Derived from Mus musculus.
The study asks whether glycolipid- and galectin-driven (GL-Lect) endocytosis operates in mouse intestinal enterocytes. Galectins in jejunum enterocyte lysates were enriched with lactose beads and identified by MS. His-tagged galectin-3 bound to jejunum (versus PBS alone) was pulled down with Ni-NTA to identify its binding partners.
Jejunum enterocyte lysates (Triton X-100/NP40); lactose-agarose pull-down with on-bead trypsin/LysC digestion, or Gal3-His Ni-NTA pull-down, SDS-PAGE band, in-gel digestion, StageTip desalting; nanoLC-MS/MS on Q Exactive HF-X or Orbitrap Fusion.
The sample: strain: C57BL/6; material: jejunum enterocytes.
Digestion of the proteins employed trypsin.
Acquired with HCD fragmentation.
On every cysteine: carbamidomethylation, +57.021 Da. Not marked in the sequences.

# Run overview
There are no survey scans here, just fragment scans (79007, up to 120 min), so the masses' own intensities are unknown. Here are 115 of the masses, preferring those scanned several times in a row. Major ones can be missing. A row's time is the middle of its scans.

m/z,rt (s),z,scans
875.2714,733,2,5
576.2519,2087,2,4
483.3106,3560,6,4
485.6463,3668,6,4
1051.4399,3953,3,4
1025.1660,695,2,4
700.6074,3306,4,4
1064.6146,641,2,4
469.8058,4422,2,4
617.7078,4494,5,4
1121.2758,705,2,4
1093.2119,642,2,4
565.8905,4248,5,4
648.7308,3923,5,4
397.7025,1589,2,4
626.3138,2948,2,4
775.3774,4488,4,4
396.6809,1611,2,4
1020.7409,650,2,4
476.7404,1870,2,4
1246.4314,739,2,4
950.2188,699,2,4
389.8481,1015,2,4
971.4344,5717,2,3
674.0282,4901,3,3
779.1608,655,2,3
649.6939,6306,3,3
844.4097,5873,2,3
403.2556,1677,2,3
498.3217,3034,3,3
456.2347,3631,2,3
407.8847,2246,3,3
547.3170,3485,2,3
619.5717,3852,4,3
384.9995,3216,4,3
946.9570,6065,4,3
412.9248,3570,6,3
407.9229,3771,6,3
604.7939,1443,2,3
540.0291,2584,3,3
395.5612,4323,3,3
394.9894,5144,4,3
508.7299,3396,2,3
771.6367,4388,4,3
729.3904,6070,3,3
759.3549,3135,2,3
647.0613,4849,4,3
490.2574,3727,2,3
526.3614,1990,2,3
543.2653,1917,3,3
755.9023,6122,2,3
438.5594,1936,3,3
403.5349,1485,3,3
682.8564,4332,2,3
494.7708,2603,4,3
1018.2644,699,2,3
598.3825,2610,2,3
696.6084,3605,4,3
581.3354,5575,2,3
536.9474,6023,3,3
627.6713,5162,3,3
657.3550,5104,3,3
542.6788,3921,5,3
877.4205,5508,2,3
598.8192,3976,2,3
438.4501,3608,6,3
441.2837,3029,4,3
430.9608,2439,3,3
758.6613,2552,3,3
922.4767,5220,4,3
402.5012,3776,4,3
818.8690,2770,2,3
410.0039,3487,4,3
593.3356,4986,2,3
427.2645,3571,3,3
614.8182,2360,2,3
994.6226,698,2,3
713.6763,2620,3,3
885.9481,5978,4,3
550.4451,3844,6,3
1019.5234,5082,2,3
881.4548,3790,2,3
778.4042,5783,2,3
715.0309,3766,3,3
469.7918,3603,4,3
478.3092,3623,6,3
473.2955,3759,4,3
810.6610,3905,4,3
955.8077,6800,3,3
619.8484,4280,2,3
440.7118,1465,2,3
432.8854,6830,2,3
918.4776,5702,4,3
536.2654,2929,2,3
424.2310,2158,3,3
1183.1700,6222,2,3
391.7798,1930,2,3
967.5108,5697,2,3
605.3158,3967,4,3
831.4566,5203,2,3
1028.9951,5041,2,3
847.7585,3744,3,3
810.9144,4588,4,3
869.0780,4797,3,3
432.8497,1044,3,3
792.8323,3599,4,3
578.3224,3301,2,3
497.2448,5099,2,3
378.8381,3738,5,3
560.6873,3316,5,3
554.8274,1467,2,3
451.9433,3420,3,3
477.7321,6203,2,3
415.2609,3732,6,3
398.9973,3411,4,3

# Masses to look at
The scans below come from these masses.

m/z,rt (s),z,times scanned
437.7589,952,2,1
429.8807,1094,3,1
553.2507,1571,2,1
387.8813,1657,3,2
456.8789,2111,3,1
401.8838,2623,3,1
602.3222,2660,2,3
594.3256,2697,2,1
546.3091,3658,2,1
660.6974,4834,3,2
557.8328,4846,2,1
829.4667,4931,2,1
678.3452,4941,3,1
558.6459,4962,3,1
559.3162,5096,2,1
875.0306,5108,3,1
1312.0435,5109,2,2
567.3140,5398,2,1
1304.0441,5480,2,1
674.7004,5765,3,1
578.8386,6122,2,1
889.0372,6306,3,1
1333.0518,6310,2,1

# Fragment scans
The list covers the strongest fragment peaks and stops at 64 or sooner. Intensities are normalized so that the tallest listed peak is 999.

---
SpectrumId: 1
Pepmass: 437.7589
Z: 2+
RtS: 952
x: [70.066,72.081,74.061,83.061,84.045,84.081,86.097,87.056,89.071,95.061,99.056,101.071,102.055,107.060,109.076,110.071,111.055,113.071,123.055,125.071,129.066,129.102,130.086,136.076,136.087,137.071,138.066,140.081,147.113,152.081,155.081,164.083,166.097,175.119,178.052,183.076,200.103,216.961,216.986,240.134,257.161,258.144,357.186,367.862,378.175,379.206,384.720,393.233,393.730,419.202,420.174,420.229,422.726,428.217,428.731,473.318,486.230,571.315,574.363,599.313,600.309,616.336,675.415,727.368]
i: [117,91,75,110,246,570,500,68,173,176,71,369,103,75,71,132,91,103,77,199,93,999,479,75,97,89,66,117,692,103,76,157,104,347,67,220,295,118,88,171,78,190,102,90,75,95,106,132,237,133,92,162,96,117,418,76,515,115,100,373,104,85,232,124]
Peptide: AQTTGLRK
Confidence: 65%
Other candidates: something unlisted (35%)
Annotated peaks: imm. T = 74.061, imm. Q-NH3 = 84.045, imm. K-NH3 = 84.081, imm. L/I = 86.097, imm. Q = 101.071, y(1)-H2O = 129.102, y(1)-NH3 = 130.086, y(1) = 147.113, b(2)-NH3 = 183.076, b(2) = 200.103, y(7)-H2O^2+ = 393.233, y(7)-NH3^2+ = 393.730, y(4) = 473.318, y(5) = 574.363, y(6) = 675.415

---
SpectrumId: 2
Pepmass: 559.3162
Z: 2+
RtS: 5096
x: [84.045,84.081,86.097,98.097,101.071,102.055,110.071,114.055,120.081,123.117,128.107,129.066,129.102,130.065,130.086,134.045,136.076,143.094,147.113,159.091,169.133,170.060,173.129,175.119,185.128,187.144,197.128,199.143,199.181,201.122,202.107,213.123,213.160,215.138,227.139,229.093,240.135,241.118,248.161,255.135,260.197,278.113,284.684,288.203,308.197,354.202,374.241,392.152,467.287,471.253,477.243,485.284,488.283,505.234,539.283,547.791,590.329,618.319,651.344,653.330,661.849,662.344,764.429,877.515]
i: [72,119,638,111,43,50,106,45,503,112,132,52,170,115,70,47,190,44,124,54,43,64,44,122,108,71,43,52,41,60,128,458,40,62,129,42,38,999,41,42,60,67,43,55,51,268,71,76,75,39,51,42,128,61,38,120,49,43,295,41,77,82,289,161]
Peptide: (+26)-VDILYNNIK
Confidence: 85%
Other candidates: something unlisted (15%)
Annotated peaks: imm. K-NH3 = 84.081, imm. L/I = 86.097, a(1) = 98.097, y(1)-H2O = 129.102, y(1)-NH3 = 130.086, imm. Y = 136.076, y(1) = 147.113, a(2) = 213.123, int. NN = 229.093, b(2) = 241.118, y(2) = 260.197, int. YN = 278.113, b(3) = 354.202, y(3) = 374.241, b(4) = 467.287, y(4)-NH3 = 471.253, y(4) = 488.283, y(5) = 651.344, y(6) = 764.429, y(7) = 877.515

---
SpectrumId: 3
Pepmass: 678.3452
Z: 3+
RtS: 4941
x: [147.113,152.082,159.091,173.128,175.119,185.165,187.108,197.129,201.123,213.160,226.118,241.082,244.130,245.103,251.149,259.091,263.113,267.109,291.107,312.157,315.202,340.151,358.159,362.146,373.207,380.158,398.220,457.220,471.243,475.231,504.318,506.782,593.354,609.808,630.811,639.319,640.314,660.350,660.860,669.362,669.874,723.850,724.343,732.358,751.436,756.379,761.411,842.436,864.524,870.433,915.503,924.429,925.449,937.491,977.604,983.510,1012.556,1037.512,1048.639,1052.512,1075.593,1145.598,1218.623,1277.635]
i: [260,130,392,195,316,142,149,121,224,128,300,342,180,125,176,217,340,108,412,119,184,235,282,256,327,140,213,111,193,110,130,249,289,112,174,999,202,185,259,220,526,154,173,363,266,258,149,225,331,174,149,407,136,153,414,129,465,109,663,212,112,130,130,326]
Peptide: (ac)-DTVIVWPQDNGLNHVQR
Confidence: 45%
Other candidates: something unlisted (55%)
Annotated peaks: imm. W = 159.091, y(1) = 175.119, b(2)-H2O = 241.082, b(2) = 259.091, b(3)-H2O = 340.151, b(3) = 358.159, b(4) = 471.243, y(11)-NH3^2+ = 630.811, y(11)^2+ = 639.319, y(12)-NH3^2+ = 723.850, y(12)^2+ = 732.358, y(8) = 937.491, y(9) = 1052.512, y(11) = 1277.635

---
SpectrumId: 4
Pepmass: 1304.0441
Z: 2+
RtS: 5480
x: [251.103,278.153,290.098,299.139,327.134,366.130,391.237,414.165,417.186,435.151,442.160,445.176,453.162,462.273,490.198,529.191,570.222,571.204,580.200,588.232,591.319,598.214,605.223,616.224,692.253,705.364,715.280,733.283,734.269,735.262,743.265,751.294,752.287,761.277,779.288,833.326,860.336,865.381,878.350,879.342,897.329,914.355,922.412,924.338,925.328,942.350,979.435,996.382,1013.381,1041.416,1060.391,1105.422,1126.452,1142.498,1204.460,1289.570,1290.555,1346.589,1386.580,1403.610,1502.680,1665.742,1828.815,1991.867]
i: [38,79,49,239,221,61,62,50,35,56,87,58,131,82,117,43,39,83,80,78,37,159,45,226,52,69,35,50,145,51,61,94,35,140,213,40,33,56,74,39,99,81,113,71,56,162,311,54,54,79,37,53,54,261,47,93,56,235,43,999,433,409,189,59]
Peptide: YYSSDYYYVGGFYGGCNEALMK
Confidence: 99%
Annotated peaks: int. YS = 251.103, y(2) = 278.153, int. SSD = 290.098, a(2) = 299.139, b(2) = 327.134, int. SDY = 366.130, y(3) = 391.237, b(3) = 414.165, int. DYY = 442.160, int. YSSD = 453.162, y(4) = 462.273, int. YYY = 490.198, int. SDYY = 529.191, a(5) = 588.232, y(5) = 591.319, b(5)-H2O = 598.214, int. DYYY = 605.223, b(5) = 616.224, y(6) = 705.364, a(6) = 751.294, b(6)-H2O = 761.277, b(6) = 779.288, y(7) = 865.381, a(7) = 914.355, y(8) = 922.412, b(7)-H2O = 924.338, b(7) = 942.350, y(9) = 979.435, b(8) = 1105.422, y(10) = 1142.498, y(11) = 1289.570, y(12) = 1346.589, y(13)-NH3 = 1386.580, y(13) = 1403.610, y(14) = 1502.680, y(15) = 1665.742, y(16) = 1828.815, y(17) = 1991.867

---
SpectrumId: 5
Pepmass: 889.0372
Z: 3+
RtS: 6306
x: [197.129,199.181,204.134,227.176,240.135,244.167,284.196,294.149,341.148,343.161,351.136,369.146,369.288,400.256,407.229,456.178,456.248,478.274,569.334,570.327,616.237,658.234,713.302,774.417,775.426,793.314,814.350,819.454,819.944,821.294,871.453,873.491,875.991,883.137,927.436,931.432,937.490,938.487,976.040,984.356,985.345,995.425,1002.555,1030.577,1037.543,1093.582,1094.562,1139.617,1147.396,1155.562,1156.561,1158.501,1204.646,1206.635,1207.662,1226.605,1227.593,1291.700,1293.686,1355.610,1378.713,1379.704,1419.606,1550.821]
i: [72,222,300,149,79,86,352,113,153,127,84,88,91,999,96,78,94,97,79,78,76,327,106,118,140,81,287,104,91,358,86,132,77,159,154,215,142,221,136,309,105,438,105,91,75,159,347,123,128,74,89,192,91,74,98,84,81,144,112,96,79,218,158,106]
Peptide: (ac)-YYSSDYYYVGGFYGGCNEALM(ox)K
Confidence: 90%
Annotated peaks: y(2) = 294.149, a(2) = 341.148, b(2)-H2O = 351.136, b(2) = 369.146, y(3) = 407.229, b(3) = 456.178, y(4) = 478.274, b(5) = 658.234, b(6) = 821.294, y(9)-CH4SO = 931.432, b(7) = 984.356, y(9) = 995.425, y(10) = 1158.501, y(13)-CH4SO = 1355.610, y(13) = 1419.606

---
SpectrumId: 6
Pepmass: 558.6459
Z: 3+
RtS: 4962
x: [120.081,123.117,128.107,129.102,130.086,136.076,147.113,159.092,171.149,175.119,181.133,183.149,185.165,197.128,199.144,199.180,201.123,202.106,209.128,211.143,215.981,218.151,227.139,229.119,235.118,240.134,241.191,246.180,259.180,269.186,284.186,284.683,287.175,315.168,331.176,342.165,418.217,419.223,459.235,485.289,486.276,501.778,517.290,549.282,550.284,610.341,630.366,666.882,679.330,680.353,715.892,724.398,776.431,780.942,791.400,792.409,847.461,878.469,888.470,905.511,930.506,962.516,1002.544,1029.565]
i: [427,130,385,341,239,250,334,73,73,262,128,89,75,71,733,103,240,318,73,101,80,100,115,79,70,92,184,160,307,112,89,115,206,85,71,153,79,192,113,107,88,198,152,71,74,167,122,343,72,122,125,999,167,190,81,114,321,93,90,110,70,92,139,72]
Peptide: (ac)-ALDLTRPVTFVSNAK
Confidence: 85%
Other candidates: something unlisted (15%)
Annotated peaks: imm. F = 120.081, y(1)-H2O = 129.102, y(1)-NH3 = 130.086, y(1) = 147.113, int. PV = 197.128, a(2) = 199.144, y(2)-NH3 = 201.123, b(2)-H2O = 209.128, y(2) = 218.151, b(2) = 227.139, int. LD = 229.119, y(3)-NH3 = 315.168, b(3) = 342.165, y(4) = 419.223, y(11)^2+ = 610.341, y(12)^2+ = 666.882, y(13)-NH3^2+ = 715.892, y(13)^2+ = 724.398, y(14)^2+ = 780.942, y(8)-H2O = 847.461

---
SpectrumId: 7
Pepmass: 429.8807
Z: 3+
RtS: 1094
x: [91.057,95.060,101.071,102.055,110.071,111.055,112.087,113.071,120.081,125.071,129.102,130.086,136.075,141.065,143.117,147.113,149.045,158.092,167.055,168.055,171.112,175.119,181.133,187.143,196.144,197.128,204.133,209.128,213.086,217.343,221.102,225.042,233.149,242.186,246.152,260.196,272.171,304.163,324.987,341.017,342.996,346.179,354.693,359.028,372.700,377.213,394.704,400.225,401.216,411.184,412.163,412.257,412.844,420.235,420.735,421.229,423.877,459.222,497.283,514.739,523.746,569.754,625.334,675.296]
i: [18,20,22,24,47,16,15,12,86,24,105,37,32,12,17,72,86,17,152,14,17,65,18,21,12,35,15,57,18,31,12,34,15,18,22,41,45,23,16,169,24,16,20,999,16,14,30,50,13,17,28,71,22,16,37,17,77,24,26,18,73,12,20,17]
Peptide: QLEEERQEAR
Confidence: 90%
Annotated peaks: a(1) = 101.071, imm. E = 102.055, imm. R-NH3 = 112.087, y(1)-NH3 = 158.092, y(1) = 175.119, y(2) = 246.152, y(6)^2+ = 394.704, precursor-H2O^3+ = 423.877, y(7)^2+ = 459.222, y(8)-H2O^2+ = 514.739, y(8)^2+ = 523.746

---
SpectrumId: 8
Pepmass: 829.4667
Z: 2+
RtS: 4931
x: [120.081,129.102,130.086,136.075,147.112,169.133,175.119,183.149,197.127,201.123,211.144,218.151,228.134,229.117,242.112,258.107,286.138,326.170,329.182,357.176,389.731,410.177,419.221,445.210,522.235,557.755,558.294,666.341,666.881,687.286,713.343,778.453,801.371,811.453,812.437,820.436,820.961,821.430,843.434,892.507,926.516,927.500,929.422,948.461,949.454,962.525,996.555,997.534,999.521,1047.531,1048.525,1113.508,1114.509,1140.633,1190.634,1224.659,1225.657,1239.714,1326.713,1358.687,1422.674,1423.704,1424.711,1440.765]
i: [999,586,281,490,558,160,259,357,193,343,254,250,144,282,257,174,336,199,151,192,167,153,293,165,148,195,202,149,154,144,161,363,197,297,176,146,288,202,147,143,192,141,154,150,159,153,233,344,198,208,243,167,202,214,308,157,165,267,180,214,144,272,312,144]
Against scan 6, the neutral mass is about 16.00 Da lighter. Recurring here: that scan's y(1), y(2), y(4) and y(12)^2+. Moved by the same mass: that scan's b(2) to 211.144, b(3) to 326.170.
Peptide: (+26)-ALDLTRPVTFVSNAK
Confidence: 85%
Other candidates: something unlisted (15%)
Annotated peaks: imm. F = 120.081, y(1)-H2O = 129.102, y(1)-NH3 = 130.086, y(1) = 147.112, a(2) = 183.149, y(2)-NH3 = 201.123, b(2) = 211.144, y(2) = 218.151, b(3) = 326.170, y(4) = 419.221, y(12)^2+ = 666.881, precursor-NH3^2+ = 820.961, y(9) = 962.525, b(10) = 1140.633, b(11) = 1239.714, b(13) = 1440.765

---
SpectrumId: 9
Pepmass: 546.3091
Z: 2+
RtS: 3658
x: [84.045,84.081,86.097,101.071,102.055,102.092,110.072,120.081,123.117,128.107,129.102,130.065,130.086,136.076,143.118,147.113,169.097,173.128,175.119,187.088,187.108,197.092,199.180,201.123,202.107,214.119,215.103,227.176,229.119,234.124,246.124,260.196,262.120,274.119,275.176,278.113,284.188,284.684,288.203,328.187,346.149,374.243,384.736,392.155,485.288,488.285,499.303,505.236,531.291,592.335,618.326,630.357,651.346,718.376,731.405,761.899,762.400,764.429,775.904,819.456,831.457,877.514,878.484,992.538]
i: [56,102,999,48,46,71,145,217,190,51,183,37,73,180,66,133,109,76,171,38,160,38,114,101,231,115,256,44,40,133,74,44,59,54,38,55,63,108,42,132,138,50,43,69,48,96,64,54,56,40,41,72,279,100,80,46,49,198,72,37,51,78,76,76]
Against scan 2, the neutral mass is about 26.01 Da lighter. Recurring here: that scan's y(1), y(2), y(3), y(4), y(5), y(6) and y(7). Moved by the same mass: scan 2's b(2) to 215.103, b(3) to 328.187.
Peptide: VDILYNNIK
Confidence: 99%
Annotated peaks: imm. K-NH3 = 84.081, imm. L/I = 86.097, y(1)-H2O = 129.102, y(1)-NH3 = 130.086, imm. Y = 136.076, y(1) = 147.113, a(2) = 187.108, b(2)-H2O = 197.092, int. IL-CO = 199.180, int. DI-CO = 201.123, b(2) = 215.103, int. IL = 227.176, int. DI = 229.119, y(2) = 260.196, int. YN = 278.113, b(3) = 328.187, y(3) = 374.243, int. YNN = 392.155, y(4) = 488.285, y(5) = 651.346, b(6) = 718.376, y(6) = 764.429, y(7) = 877.514, y(8) = 992.538

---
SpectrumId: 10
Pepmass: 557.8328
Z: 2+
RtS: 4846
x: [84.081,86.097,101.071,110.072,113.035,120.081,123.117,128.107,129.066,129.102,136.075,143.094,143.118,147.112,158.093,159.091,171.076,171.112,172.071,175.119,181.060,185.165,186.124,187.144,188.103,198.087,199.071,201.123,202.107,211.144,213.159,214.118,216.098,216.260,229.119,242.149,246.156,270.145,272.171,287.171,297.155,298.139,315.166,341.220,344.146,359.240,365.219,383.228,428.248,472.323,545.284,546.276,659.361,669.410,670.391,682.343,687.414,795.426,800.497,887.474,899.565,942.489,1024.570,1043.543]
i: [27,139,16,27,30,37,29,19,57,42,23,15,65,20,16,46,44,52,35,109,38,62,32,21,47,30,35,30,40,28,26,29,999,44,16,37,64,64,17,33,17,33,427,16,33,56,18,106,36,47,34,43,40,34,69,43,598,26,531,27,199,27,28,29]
Peptide: TNVIQSLLAR
Confidence: 99%
Annotated peaks: imm. L/I = 86.097, imm. Q = 101.071, y(1)-NH3 = 158.093, y(1) = 175.119, int. VI-CO = 185.165, int. NV-CO = 186.124, a(2) = 188.103, b(2)-H2O = 198.087, b(2)-NH3 = 199.071, int. SL = 201.123, int. VI = 213.159, int. NV = 214.118, b(2) = 216.098, int. IQ = 242.149, y(2) = 246.156, a(3) = 287.171, b(3)-H2O = 297.155, b(3)-NH3 = 298.139, b(3) = 315.166, int. VIQ = 341.220, y(3) = 359.240, b(4) = 428.248, y(4) = 472.323, y(6)-NH3 = 670.391, y(6) = 687.414, y(7) = 800.497, y(8) = 899.565
Probable second peptide in the scan: LDDLINWAR/2 at m/z 558.30, with b(2) = 229.119, b(3) = 344.146, y(4) = 546.276, y(5) = 659.361, y(7) = 887.474

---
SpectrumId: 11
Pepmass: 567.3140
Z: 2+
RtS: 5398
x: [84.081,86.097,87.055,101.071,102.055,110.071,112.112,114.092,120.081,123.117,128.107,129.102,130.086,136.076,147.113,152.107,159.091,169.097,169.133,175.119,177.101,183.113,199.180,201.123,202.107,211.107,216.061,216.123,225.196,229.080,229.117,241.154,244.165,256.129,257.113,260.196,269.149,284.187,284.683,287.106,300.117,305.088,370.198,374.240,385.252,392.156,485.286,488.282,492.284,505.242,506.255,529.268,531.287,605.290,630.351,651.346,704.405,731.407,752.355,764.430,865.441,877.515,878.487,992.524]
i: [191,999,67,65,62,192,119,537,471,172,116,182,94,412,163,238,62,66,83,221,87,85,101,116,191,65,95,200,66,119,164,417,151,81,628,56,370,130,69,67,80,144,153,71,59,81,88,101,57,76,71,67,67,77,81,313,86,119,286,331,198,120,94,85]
Compared with scan 9, the neutral mass is about 42.01 Da heavier. Shared peaks include scan 9's y(1), y(2), y(3), y(4), y(5), y(6) and y(7). Moved by the same mass: that scan's b(2) to 257.113, b(3) to 370.198.
Peptide: (ac)-VDILYNNIK
Confidence: 85%
Other candidates: something unlisted (15%)
Annotated peaks: imm. K-NH3 = 84.081, imm. L/I = 86.097, imm. N = 87.055, a(1) = 114.092, y(1)-H2O = 129.102, y(1)-NH3 = 130.086, imm. Y = 136.076, y(1) = 147.113, a(2) = 229.117, b(2) = 257.113, y(2) = 260.196, b(3) = 370.198, y(3) = 374.240, int. YNN = 392.156, y(4) = 488.282, int. LYNN = 505.242, y(5) = 651.346, y(6) = 764.430, y(7) = 877.515

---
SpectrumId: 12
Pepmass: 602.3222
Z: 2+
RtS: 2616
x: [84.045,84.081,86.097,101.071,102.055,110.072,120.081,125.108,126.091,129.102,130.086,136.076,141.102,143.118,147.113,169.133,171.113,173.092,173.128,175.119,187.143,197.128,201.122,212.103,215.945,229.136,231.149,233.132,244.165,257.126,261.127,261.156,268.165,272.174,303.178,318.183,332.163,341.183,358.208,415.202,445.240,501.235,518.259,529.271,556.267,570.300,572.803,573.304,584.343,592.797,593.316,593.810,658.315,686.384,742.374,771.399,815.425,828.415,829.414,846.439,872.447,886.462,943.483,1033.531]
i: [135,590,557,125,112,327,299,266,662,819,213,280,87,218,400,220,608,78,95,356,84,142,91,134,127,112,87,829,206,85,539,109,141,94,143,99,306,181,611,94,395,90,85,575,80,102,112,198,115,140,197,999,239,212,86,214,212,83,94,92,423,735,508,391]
Peptide: (ac)-KFAELQSPNK
Confidence: 90%
Annotated peaks: imm. E-H2O = 84.045, imm. K-NH3 = 84.081, imm. L/I = 86.097, imm. Q = 101.071, imm. E = 102.055, imm. F = 120.081, y(1)-H2O = 129.102, y(1)-NH3 = 130.086, a(1) = 143.118, y(1) = 147.113, b(1) = 171.113, int. PN = 212.103, y(2) = 261.156, b(2) = 318.183, y(3)-NH3 = 341.183, y(3) = 358.208, y(4) = 445.240, b(4)-NH3 = 501.235, b(4) = 518.259, b(9)^2+ = 529.271, y(5)-NH3 = 556.267, y(5) = 573.304, precursor-H2O^2+ = 593.316, precursor-NH3^2+ = 593.810, y(6) = 686.384, b(6)-NH3 = 742.374, y(7) = 815.425, b(7)-NH3 = 829.414, b(7) = 846.439, y(8) = 886.462, b(8) = 943.483, y(9) = 1033.531

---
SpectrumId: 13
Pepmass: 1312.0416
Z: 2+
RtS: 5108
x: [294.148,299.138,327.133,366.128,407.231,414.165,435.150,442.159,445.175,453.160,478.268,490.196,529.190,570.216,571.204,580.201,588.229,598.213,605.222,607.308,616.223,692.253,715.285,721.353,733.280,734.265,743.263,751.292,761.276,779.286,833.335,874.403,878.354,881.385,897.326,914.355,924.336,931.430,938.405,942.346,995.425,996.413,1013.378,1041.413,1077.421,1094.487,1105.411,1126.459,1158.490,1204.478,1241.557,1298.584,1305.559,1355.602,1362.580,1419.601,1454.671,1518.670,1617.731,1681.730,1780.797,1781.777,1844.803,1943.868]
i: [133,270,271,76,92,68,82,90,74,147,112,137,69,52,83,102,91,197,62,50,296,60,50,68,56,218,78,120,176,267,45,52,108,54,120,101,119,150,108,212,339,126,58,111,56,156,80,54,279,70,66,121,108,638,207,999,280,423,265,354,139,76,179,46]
Relative to scan 4, the neutral mass is about 15.99 Da heavier. The peaks in common include scan 4's b(2), b(3), b(5), b(6), b(7) and b(8). Shifted by that mass: scan 4's y(2) to 294.148, y(3) to 407.231, y(4) to 478.268, y(5) to 607.308, y(6) to 721.353.
Peptide: YYSSDYYYVGGFYGGCNEALM(ox)K
Confidence: 99%
Annotated peaks: y(2) = 294.148, a(2) = 299.138, b(2) = 327.133, int. SDY = 366.128, y(3) = 407.231, b(3) = 414.165, int. DYY = 442.159, int. YSSD = 453.160, y(4) = 478.268, int. YYY = 490.196, int. SDYY = 529.190, a(5) = 588.229, b(5)-H2O = 598.213, int. DYYY = 605.222, y(5) = 607.308, b(5) = 616.223, y(6) = 721.353, a(6) = 751.292, b(6)-H2O = 761.276, b(6) = 779.286, y(8)-CH4SO = 874.403, y(7) = 881.385, a(7) = 914.355, b(7)-H2O = 924.336, y(9)-CH4SO = 931.430, y(8) = 938.405, b(7) = 942.346, y(9) = 995.425, a(8) = 1077.421, y(10)-CH4SO = 1094.487, b(8) = 1105.411, y(10) = 1158.490, b(9) = 1204.478, y(11)-CH4SO = 1241.557, y(12)-CH4SO = 1298.584, y(11) = 1305.559, y(13)-CH4SO = 1355.602, y(12) = 1362.580, y(13) = 1419.601, y(14)-CH4SO = 1454.671, y(14) = 1518.670, y(15)-CH4SO = 1617.731, y(15) = 1681.730, y(16)-CH4SO = 1780.797, y(16) = 1844.803, y(17)-CH4SO = 1943.868

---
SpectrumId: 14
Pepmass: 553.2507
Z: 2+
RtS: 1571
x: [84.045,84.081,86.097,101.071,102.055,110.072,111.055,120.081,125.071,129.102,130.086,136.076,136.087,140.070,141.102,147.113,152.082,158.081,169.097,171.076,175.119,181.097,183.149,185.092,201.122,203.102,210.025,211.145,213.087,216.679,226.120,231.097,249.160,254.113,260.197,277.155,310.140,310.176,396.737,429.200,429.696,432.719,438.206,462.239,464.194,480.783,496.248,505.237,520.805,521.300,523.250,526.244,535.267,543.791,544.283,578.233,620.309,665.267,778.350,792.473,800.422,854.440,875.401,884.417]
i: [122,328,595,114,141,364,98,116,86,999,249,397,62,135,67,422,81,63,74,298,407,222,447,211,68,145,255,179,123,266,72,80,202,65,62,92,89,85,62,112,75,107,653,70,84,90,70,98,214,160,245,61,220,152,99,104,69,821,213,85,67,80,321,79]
Peptide: ETPLSNCER
Confidence: 99%
Annotated peaks: imm. E-H2O = 84.045, imm. L/I = 86.097, a(1) = 102.055, y(1) = 175.119, a(2) = 203.102, b(2)-H2O = 213.087, b(2) = 231.097, b(3)-H2O = 310.140, y(7)-H2O^2+ = 429.200, y(7)-NH3^2+ = 429.696, y(7)^2+ = 438.206, y(3) = 464.194, y(4) = 578.233, y(5) = 665.267, y(6) = 778.350, y(7) = 875.401

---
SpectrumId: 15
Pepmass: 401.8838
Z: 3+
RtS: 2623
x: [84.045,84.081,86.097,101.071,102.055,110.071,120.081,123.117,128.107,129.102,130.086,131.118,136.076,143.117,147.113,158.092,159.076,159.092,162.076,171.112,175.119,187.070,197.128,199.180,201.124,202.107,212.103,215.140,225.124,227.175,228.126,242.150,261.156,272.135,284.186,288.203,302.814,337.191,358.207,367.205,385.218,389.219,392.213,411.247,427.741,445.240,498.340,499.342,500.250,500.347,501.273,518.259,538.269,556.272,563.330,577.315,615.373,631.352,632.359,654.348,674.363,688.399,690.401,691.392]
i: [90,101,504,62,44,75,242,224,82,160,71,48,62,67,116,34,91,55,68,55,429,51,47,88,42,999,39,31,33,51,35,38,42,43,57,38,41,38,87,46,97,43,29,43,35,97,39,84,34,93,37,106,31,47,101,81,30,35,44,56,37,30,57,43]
The same neutral mass as scan 12, at another charge and at about the same time. Recurring here: that scan's b(1), b(4), y(1), y(2), y(3) and y(4).
Peptide: (ac)-KFAELQSPNK
Confidence: 75%
Other candidates: K(ac)FAELQSPNK (5%); something unlisted (20%)
Annotated peaks (top candidate): imm. E-H2O = 84.045, imm. K-NH3 = 84.081, imm. L/I = 86.097, imm. Q = 101.071, imm. E = 102.055, imm. F = 120.081, y(1)-H2O = 129.102, y(1)-NH3 = 130.086, a(1) = 143.117, y(1) = 147.113, b(1) = 171.112, y(2) = 261.156, y(3) = 358.207, b(3) = 389.219, y(4) = 445.240, b(4)-H2O = 500.250, b(4) = 518.259, y(5)-NH3 = 556.272, b(5) = 631.352

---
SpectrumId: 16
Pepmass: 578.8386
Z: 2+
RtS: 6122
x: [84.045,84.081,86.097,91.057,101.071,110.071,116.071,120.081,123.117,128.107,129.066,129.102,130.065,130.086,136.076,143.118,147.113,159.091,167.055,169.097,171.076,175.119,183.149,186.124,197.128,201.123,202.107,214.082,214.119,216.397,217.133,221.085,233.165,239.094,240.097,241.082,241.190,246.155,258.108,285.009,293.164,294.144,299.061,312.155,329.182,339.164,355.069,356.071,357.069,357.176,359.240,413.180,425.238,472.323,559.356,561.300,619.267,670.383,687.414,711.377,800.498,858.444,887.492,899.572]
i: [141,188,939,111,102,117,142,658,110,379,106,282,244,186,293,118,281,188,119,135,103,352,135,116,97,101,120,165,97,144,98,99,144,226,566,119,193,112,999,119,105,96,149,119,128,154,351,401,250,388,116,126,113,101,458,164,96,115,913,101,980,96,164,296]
Against scan 10, the neutral mass is about 42.01 Da heavier. Recurring here: scan 10's y(1), y(2), y(3), y(4), y(6), y(7) and y(8). Moved by the same mass: that scan's b(2) to 258.108, b(3) to 357.176.
Peptide: (ac)-TNVIQSLLAR
Confidence: 85%
Other candidates: something unlisted (15%)
Annotated peaks: imm. Q-NH3 = 84.045, imm. L/I = 86.097, imm. Q = 101.071, a(1) = 116.071, y(1) = 175.119, int. NV-CO = 186.124, int. SL = 201.123, int. NV = 214.119, b(2)-H2O = 240.097, b(2)-NH3 = 241.082, y(2) = 246.155, b(2) = 258.108, a(3) = 329.182, b(3)-H2O = 339.164, b(3) = 357.176, y(3) = 359.240, y(4) = 472.323, y(5) = 559.356, y(6)-NH3 = 670.383, y(6) = 687.414, y(7) = 800.498, y(8) = 899.572

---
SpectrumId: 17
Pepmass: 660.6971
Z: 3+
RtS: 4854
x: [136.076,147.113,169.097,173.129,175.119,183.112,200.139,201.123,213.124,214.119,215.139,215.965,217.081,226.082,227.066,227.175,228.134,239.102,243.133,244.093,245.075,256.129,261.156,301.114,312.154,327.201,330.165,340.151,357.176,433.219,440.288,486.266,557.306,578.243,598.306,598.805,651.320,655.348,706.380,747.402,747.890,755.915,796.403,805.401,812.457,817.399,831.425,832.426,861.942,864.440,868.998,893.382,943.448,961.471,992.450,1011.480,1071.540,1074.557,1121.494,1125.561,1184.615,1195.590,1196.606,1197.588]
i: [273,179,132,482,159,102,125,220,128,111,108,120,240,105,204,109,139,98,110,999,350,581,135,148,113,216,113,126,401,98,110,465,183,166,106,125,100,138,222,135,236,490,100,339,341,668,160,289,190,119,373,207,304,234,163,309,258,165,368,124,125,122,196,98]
Peptide: DQLIVNLLKEEQAPQNK
Confidence: 99%
Annotated peaks: y(1) = 147.113, b(2)-H2O = 226.082, b(2)-NH3 = 227.066, b(2) = 244.093, y(2) = 261.156, int. IVN = 327.201, b(3)-NH3 = 340.151, b(3) = 357.176, int. LIVN = 440.288, y(4) = 486.266, y(5) = 557.306, y(12)^2+ = 706.380, y(13)-NH3^2+ = 747.402, y(13)^2+ = 755.915, y(14)^2+ = 812.457, y(15)^2+ = 868.998, y(8) = 943.448, y(9) = 1071.540
Probable second peptide in the scan: TVEVFCEYFK/2 at m/z 661.31, with b(2) = 201.123, b(3) = 330.165, y(6) = 893.382, y(7) = 992.450, y(8) = 1121.494

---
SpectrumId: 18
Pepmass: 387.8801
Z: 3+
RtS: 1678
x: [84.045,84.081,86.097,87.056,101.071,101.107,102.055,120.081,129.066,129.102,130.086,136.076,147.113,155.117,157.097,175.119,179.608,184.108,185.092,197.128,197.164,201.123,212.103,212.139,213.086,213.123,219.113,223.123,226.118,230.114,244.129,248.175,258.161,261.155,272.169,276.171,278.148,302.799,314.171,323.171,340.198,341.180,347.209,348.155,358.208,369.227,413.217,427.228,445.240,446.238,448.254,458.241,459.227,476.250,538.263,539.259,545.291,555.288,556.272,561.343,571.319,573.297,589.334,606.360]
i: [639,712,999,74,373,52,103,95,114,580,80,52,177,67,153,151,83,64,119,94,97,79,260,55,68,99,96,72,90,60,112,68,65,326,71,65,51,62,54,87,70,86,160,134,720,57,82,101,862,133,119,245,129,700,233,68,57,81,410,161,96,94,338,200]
Against scan 12, the neutral mass is about 42.01 Da lighter. Recurring here: scan 12's y(1), y(2), y(3), y(4) and y(5). Moved by the same mass: that scan's b(2) to 276.171, b(4) to 476.250.
Peptide: KFAELQSPNK
Confidence: 99%
Annotated peaks: imm. E-H2O = 84.045, imm. K-NH3 = 84.081, imm. L/I = 86.097, imm. N = 87.056, imm. Q = 101.071, a(1) = 101.107, imm. E = 102.055, imm. F = 120.081, y(1)-H2O = 129.102, y(1)-NH3 = 130.086, y(1) = 147.113, int. SP-CO = 157.097, y(3)^2+ = 179.608, int. PN-CO = 184.108, int. SP = 185.092, int. PN = 212.103, int. FA = 219.113, y(4)^2+ = 223.123, b(4)-NH3^2+ = 230.114, y(2)-NH3 = 244.129, a(2) = 248.175, b(2)-H2O = 258.161, y(2) = 261.155, b(2) = 276.171, y(5)-H2O^2+ = 278.148, int. AEL = 314.171, y(3)-H2O = 340.198, y(3)-NH3 = 341.180, b(3) = 347.209, int. FAE = 348.155, y(3) = 358.208, y(4)-H2O = 427.228, y(4) = 445.240, a(4) = 448.254, b(4)-H2O = 458.241, b(4)-NH3 = 459.227, b(4) = 476.250, y(5)-H2O = 555.288, y(5)-NH3 = 556.272, a(5) = 561.343, b(5)-H2O = 571.319, y(5) = 573.297, b(5) = 589.334

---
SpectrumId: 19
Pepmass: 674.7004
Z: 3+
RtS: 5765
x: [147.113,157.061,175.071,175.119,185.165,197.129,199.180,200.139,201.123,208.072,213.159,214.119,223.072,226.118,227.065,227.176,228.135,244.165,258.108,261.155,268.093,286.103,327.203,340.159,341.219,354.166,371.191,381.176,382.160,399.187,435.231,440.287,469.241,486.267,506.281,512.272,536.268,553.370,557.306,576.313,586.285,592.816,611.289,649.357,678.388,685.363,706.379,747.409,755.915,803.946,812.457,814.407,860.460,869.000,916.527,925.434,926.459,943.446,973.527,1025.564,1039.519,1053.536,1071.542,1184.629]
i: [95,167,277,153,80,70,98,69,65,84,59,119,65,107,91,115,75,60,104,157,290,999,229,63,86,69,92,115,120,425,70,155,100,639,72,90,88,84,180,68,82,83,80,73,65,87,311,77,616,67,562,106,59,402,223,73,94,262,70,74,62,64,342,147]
Compared with scan 17, the neutral mass is about 42.01 Da heavier. Recurring here: that scan's y(4), y(5), y(8), y(9), y(12)^2+, y(13)^2+, y(14)^2+ and y(15)^2+. Shifted by that mass: scan 17's b(2) to 286.103, b(3) to 399.187.
Peptide: (ac)-DQLIVNLLKEEQAPQNK
Confidence: 75%
Other candidates: something unlisted (25%)
Annotated peaks: y(1) = 147.113, int. IV-CO = 185.165, int. LI-CO = 199.180, int. NL-CO = 200.139, int. IV = 213.159, int. VN = 214.119, int. PQ = 226.118, int. LI = 227.176, int. NL = 228.135, a(2) = 258.108, y(2) = 261.155, b(2)-H2O = 268.093, b(2) = 286.103, int. IVN = 327.203, int. PQN = 340.159, int. NLL = 341.219, a(3) = 371.191, b(3)-H2O = 381.176, b(3)-NH3 = 382.160, b(3) = 399.187, int. LIVN = 440.287, y(4)-NH3 = 469.241, y(4) = 486.267, b(4) = 512.272, y(9)^2+ = 536.268, y(5) = 557.306, y(10)^2+ = 592.816, y(11)^2+ = 649.357, y(6) = 685.363, y(12)^2+ = 706.379, y(13)-NH3^2+ = 747.409, y(13)^2+ = 755.915, y(14)-NH3^2+ = 803.946, y(14)^2+ = 812.457, y(7) = 814.407, y(15)^2+ = 869.000, y(8)-H2O = 925.434, y(8) = 943.446, y(9)-H2O = 1053.536, y(9) = 1071.542, y(10) = 1184.629

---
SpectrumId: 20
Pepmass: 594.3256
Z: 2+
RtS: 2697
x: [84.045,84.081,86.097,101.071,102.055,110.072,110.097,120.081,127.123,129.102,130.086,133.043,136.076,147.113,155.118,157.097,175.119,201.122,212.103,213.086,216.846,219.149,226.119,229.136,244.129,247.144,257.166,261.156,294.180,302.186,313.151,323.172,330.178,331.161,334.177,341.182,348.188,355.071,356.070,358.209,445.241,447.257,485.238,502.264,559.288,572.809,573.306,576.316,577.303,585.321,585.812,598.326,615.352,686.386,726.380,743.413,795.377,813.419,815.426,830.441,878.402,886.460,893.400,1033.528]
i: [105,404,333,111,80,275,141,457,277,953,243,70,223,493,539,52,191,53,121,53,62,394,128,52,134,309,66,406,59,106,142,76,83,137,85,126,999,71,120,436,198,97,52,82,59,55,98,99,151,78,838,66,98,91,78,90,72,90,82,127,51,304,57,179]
Compared with scan 18, this peptide measures about 26.02 Da heavier. The peaks in common include that scan's y(1), y(2), y(3), y(4) and y(5). Moved by the same mass: that scan's b(2) to 302.186, b(4) to 502.264, b(5) to 615.352.
Peptide: (+26)-KFAELQSPNK
Confidence: 90%
Annotated peaks: imm. E-H2O = 84.045, imm. K-NH3 = 84.081, imm. L/I = 86.097, imm. Q = 101.071, imm. E = 102.055, imm. F = 120.081, a(1) = 127.123, y(1)-H2O = 129.102, y(1)-NH3 = 130.086, y(1) = 147.113, b(1) = 155.118, int. PN = 212.103, y(2)-NH3 = 244.129, y(2) = 261.156, b(2) = 302.186, int. QSP = 313.151, y(3)-NH3 = 341.182, y(3) = 358.209, y(4) = 445.241, b(4)-NH3 = 485.238, b(4) = 502.264, y(5) = 573.306, precursor-H2O^2+ = 585.321, precursor-NH3^2+ = 585.812, b(5)-NH3 = 598.326, b(5) = 615.352, y(6) = 686.386, b(6)-NH3 = 726.380, b(6) = 743.413, b(7)-NH3 = 813.419, y(7) = 815.426, b(7) = 830.441, y(8) = 886.460, y(9) = 1033.528

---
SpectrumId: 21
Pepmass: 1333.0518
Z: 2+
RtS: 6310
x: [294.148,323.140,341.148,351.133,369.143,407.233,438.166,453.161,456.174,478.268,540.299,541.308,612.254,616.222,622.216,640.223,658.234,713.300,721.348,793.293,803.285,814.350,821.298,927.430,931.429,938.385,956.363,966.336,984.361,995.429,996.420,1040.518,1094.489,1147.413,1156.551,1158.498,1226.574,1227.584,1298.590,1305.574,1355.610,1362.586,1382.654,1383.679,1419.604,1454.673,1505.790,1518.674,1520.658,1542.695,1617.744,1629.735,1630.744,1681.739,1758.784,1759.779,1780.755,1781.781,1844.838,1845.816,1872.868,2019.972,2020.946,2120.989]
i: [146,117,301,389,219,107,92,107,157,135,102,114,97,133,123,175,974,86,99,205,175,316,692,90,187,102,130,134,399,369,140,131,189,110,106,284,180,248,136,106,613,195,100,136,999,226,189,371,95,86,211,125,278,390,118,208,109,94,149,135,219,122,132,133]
Same neutral mass as scan 5, in a different charge state and at about the same time. Recurring here: that scan's b(6), b(7), y(2), y(3), y(4), y(9), y(10) and y(13).
Peptide: (ac)-YYSSDYYYVGGFYGGCNEALM(ox)K
Confidence: 90%
Annotated peaks: y(2) = 294.148, a(2) = 341.148, b(2)-H2O = 351.133, b(2) = 369.143, y(3) = 407.233, b(3)-H2O = 438.166, int. YSSD = 453.161, b(3) = 456.174, y(4) = 478.268, b(5)-H2O = 640.223, b(5) = 658.234, y(6) = 721.348, b(6)-H2O = 803.285, b(6) = 821.298, y(9)-CH4SO = 931.429, a(7) = 956.363, b(7) = 984.361, y(9) = 995.429, y(10)-CH4SO = 1094.489, b(8) = 1147.413, y(10) = 1158.498, y(12)-CH4SO = 1298.590, y(11) = 1305.574, y(13)-CH4SO = 1355.610, y(12) = 1362.586, y(13) = 1419.604, y(14)-CH4SO = 1454.673, y(14) = 1518.674, y(15)-CH4SO = 1617.744, y(15) = 1681.739

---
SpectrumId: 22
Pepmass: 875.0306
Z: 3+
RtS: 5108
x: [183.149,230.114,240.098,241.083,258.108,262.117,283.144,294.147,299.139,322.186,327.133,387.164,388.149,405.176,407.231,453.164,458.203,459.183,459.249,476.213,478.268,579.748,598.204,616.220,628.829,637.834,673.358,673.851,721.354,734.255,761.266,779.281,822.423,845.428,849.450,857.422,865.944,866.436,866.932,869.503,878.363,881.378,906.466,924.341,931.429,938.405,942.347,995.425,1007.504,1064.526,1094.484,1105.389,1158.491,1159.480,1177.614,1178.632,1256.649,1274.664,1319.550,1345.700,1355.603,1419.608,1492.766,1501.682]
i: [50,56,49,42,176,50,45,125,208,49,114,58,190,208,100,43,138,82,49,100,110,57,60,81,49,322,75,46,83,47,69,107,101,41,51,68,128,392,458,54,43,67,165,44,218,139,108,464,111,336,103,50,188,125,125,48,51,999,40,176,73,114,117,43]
Same neutral mass as scan 13, at another charge and at about the same time. The peaks in common include that scan's y(3), y(4), y(6), y(7), y(8), y(9), y(10) and y(13).
Peptide: YYSSDYYYVGGFYGGCNEALM(ox)K
Confidence: 99%
Annotated peaks: int. GGF = 262.117, y(2) = 294.147, a(2) = 299.139, b(2) = 327.133, y(3) = 407.231, int. YSSD = 453.164, y(4) = 478.268, y(10)^2+ = 579.748, b(5) = 616.220, y(6) = 721.354, b(6) = 779.281, y(7) = 881.378, b(7)-H2O = 924.341, y(9)-CH4SO = 931.429, y(8) = 938.405, b(7) = 942.347, y(9) = 995.425, y(10)-CH4SO = 1094.484, y(10) = 1158.491, y(13)-CH4SO = 1355.603, y(13) = 1419.608

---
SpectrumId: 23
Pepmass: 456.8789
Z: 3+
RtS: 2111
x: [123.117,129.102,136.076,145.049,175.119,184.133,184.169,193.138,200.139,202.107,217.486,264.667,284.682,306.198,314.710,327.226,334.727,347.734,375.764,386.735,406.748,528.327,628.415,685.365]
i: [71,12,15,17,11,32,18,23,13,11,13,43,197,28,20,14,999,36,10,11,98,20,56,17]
Peptide: no peptide assigned

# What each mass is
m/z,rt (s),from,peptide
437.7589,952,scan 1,AQTTGLRK (uncertain)
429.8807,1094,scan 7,QLEEERQEAR
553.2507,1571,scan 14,ETPLSNCER
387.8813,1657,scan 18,KFAELQSPNK
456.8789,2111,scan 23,unassigned
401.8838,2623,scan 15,(ac)-KFAELQSPNK (uncertain)
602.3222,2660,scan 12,(ac)-KFAELQSPNK
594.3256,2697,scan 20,(+26)-KFAELQSPNK
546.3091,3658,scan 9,VDILYNNIK
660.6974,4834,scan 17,DQLIVNLLKEEQAPQNK
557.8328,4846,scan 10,TNVIQSLLAR
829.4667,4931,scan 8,(+26)-ALDLTRPVTFVSNAK
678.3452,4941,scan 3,(ac)-DTVIVWPQDNGLNHVQR (only a guess)
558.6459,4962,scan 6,(ac)-ALDLTRPVTFVSNAK
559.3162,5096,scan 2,(+26)-VDILYNNIK
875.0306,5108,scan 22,YYSSDYYYVGGFYGGCNEALM(ox)K
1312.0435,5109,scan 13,YYSSDYYYVGGFYGGCNEALM(ox)K
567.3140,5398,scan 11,(ac)-VDILYNNIK
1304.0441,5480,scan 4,YYSSDYYYVGGFYGGCNEALMK
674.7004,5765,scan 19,(ac)-DQLIVNLLKEEQAPQNK (uncertain)
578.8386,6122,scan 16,(ac)-TNVIQSLLAR
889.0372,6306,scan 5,(ac)-YYSSDYYYVGGFYGGCNEALM(ox)K
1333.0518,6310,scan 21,(ac)-YYSSDYYYVGGFYGGCNEALM(ox)K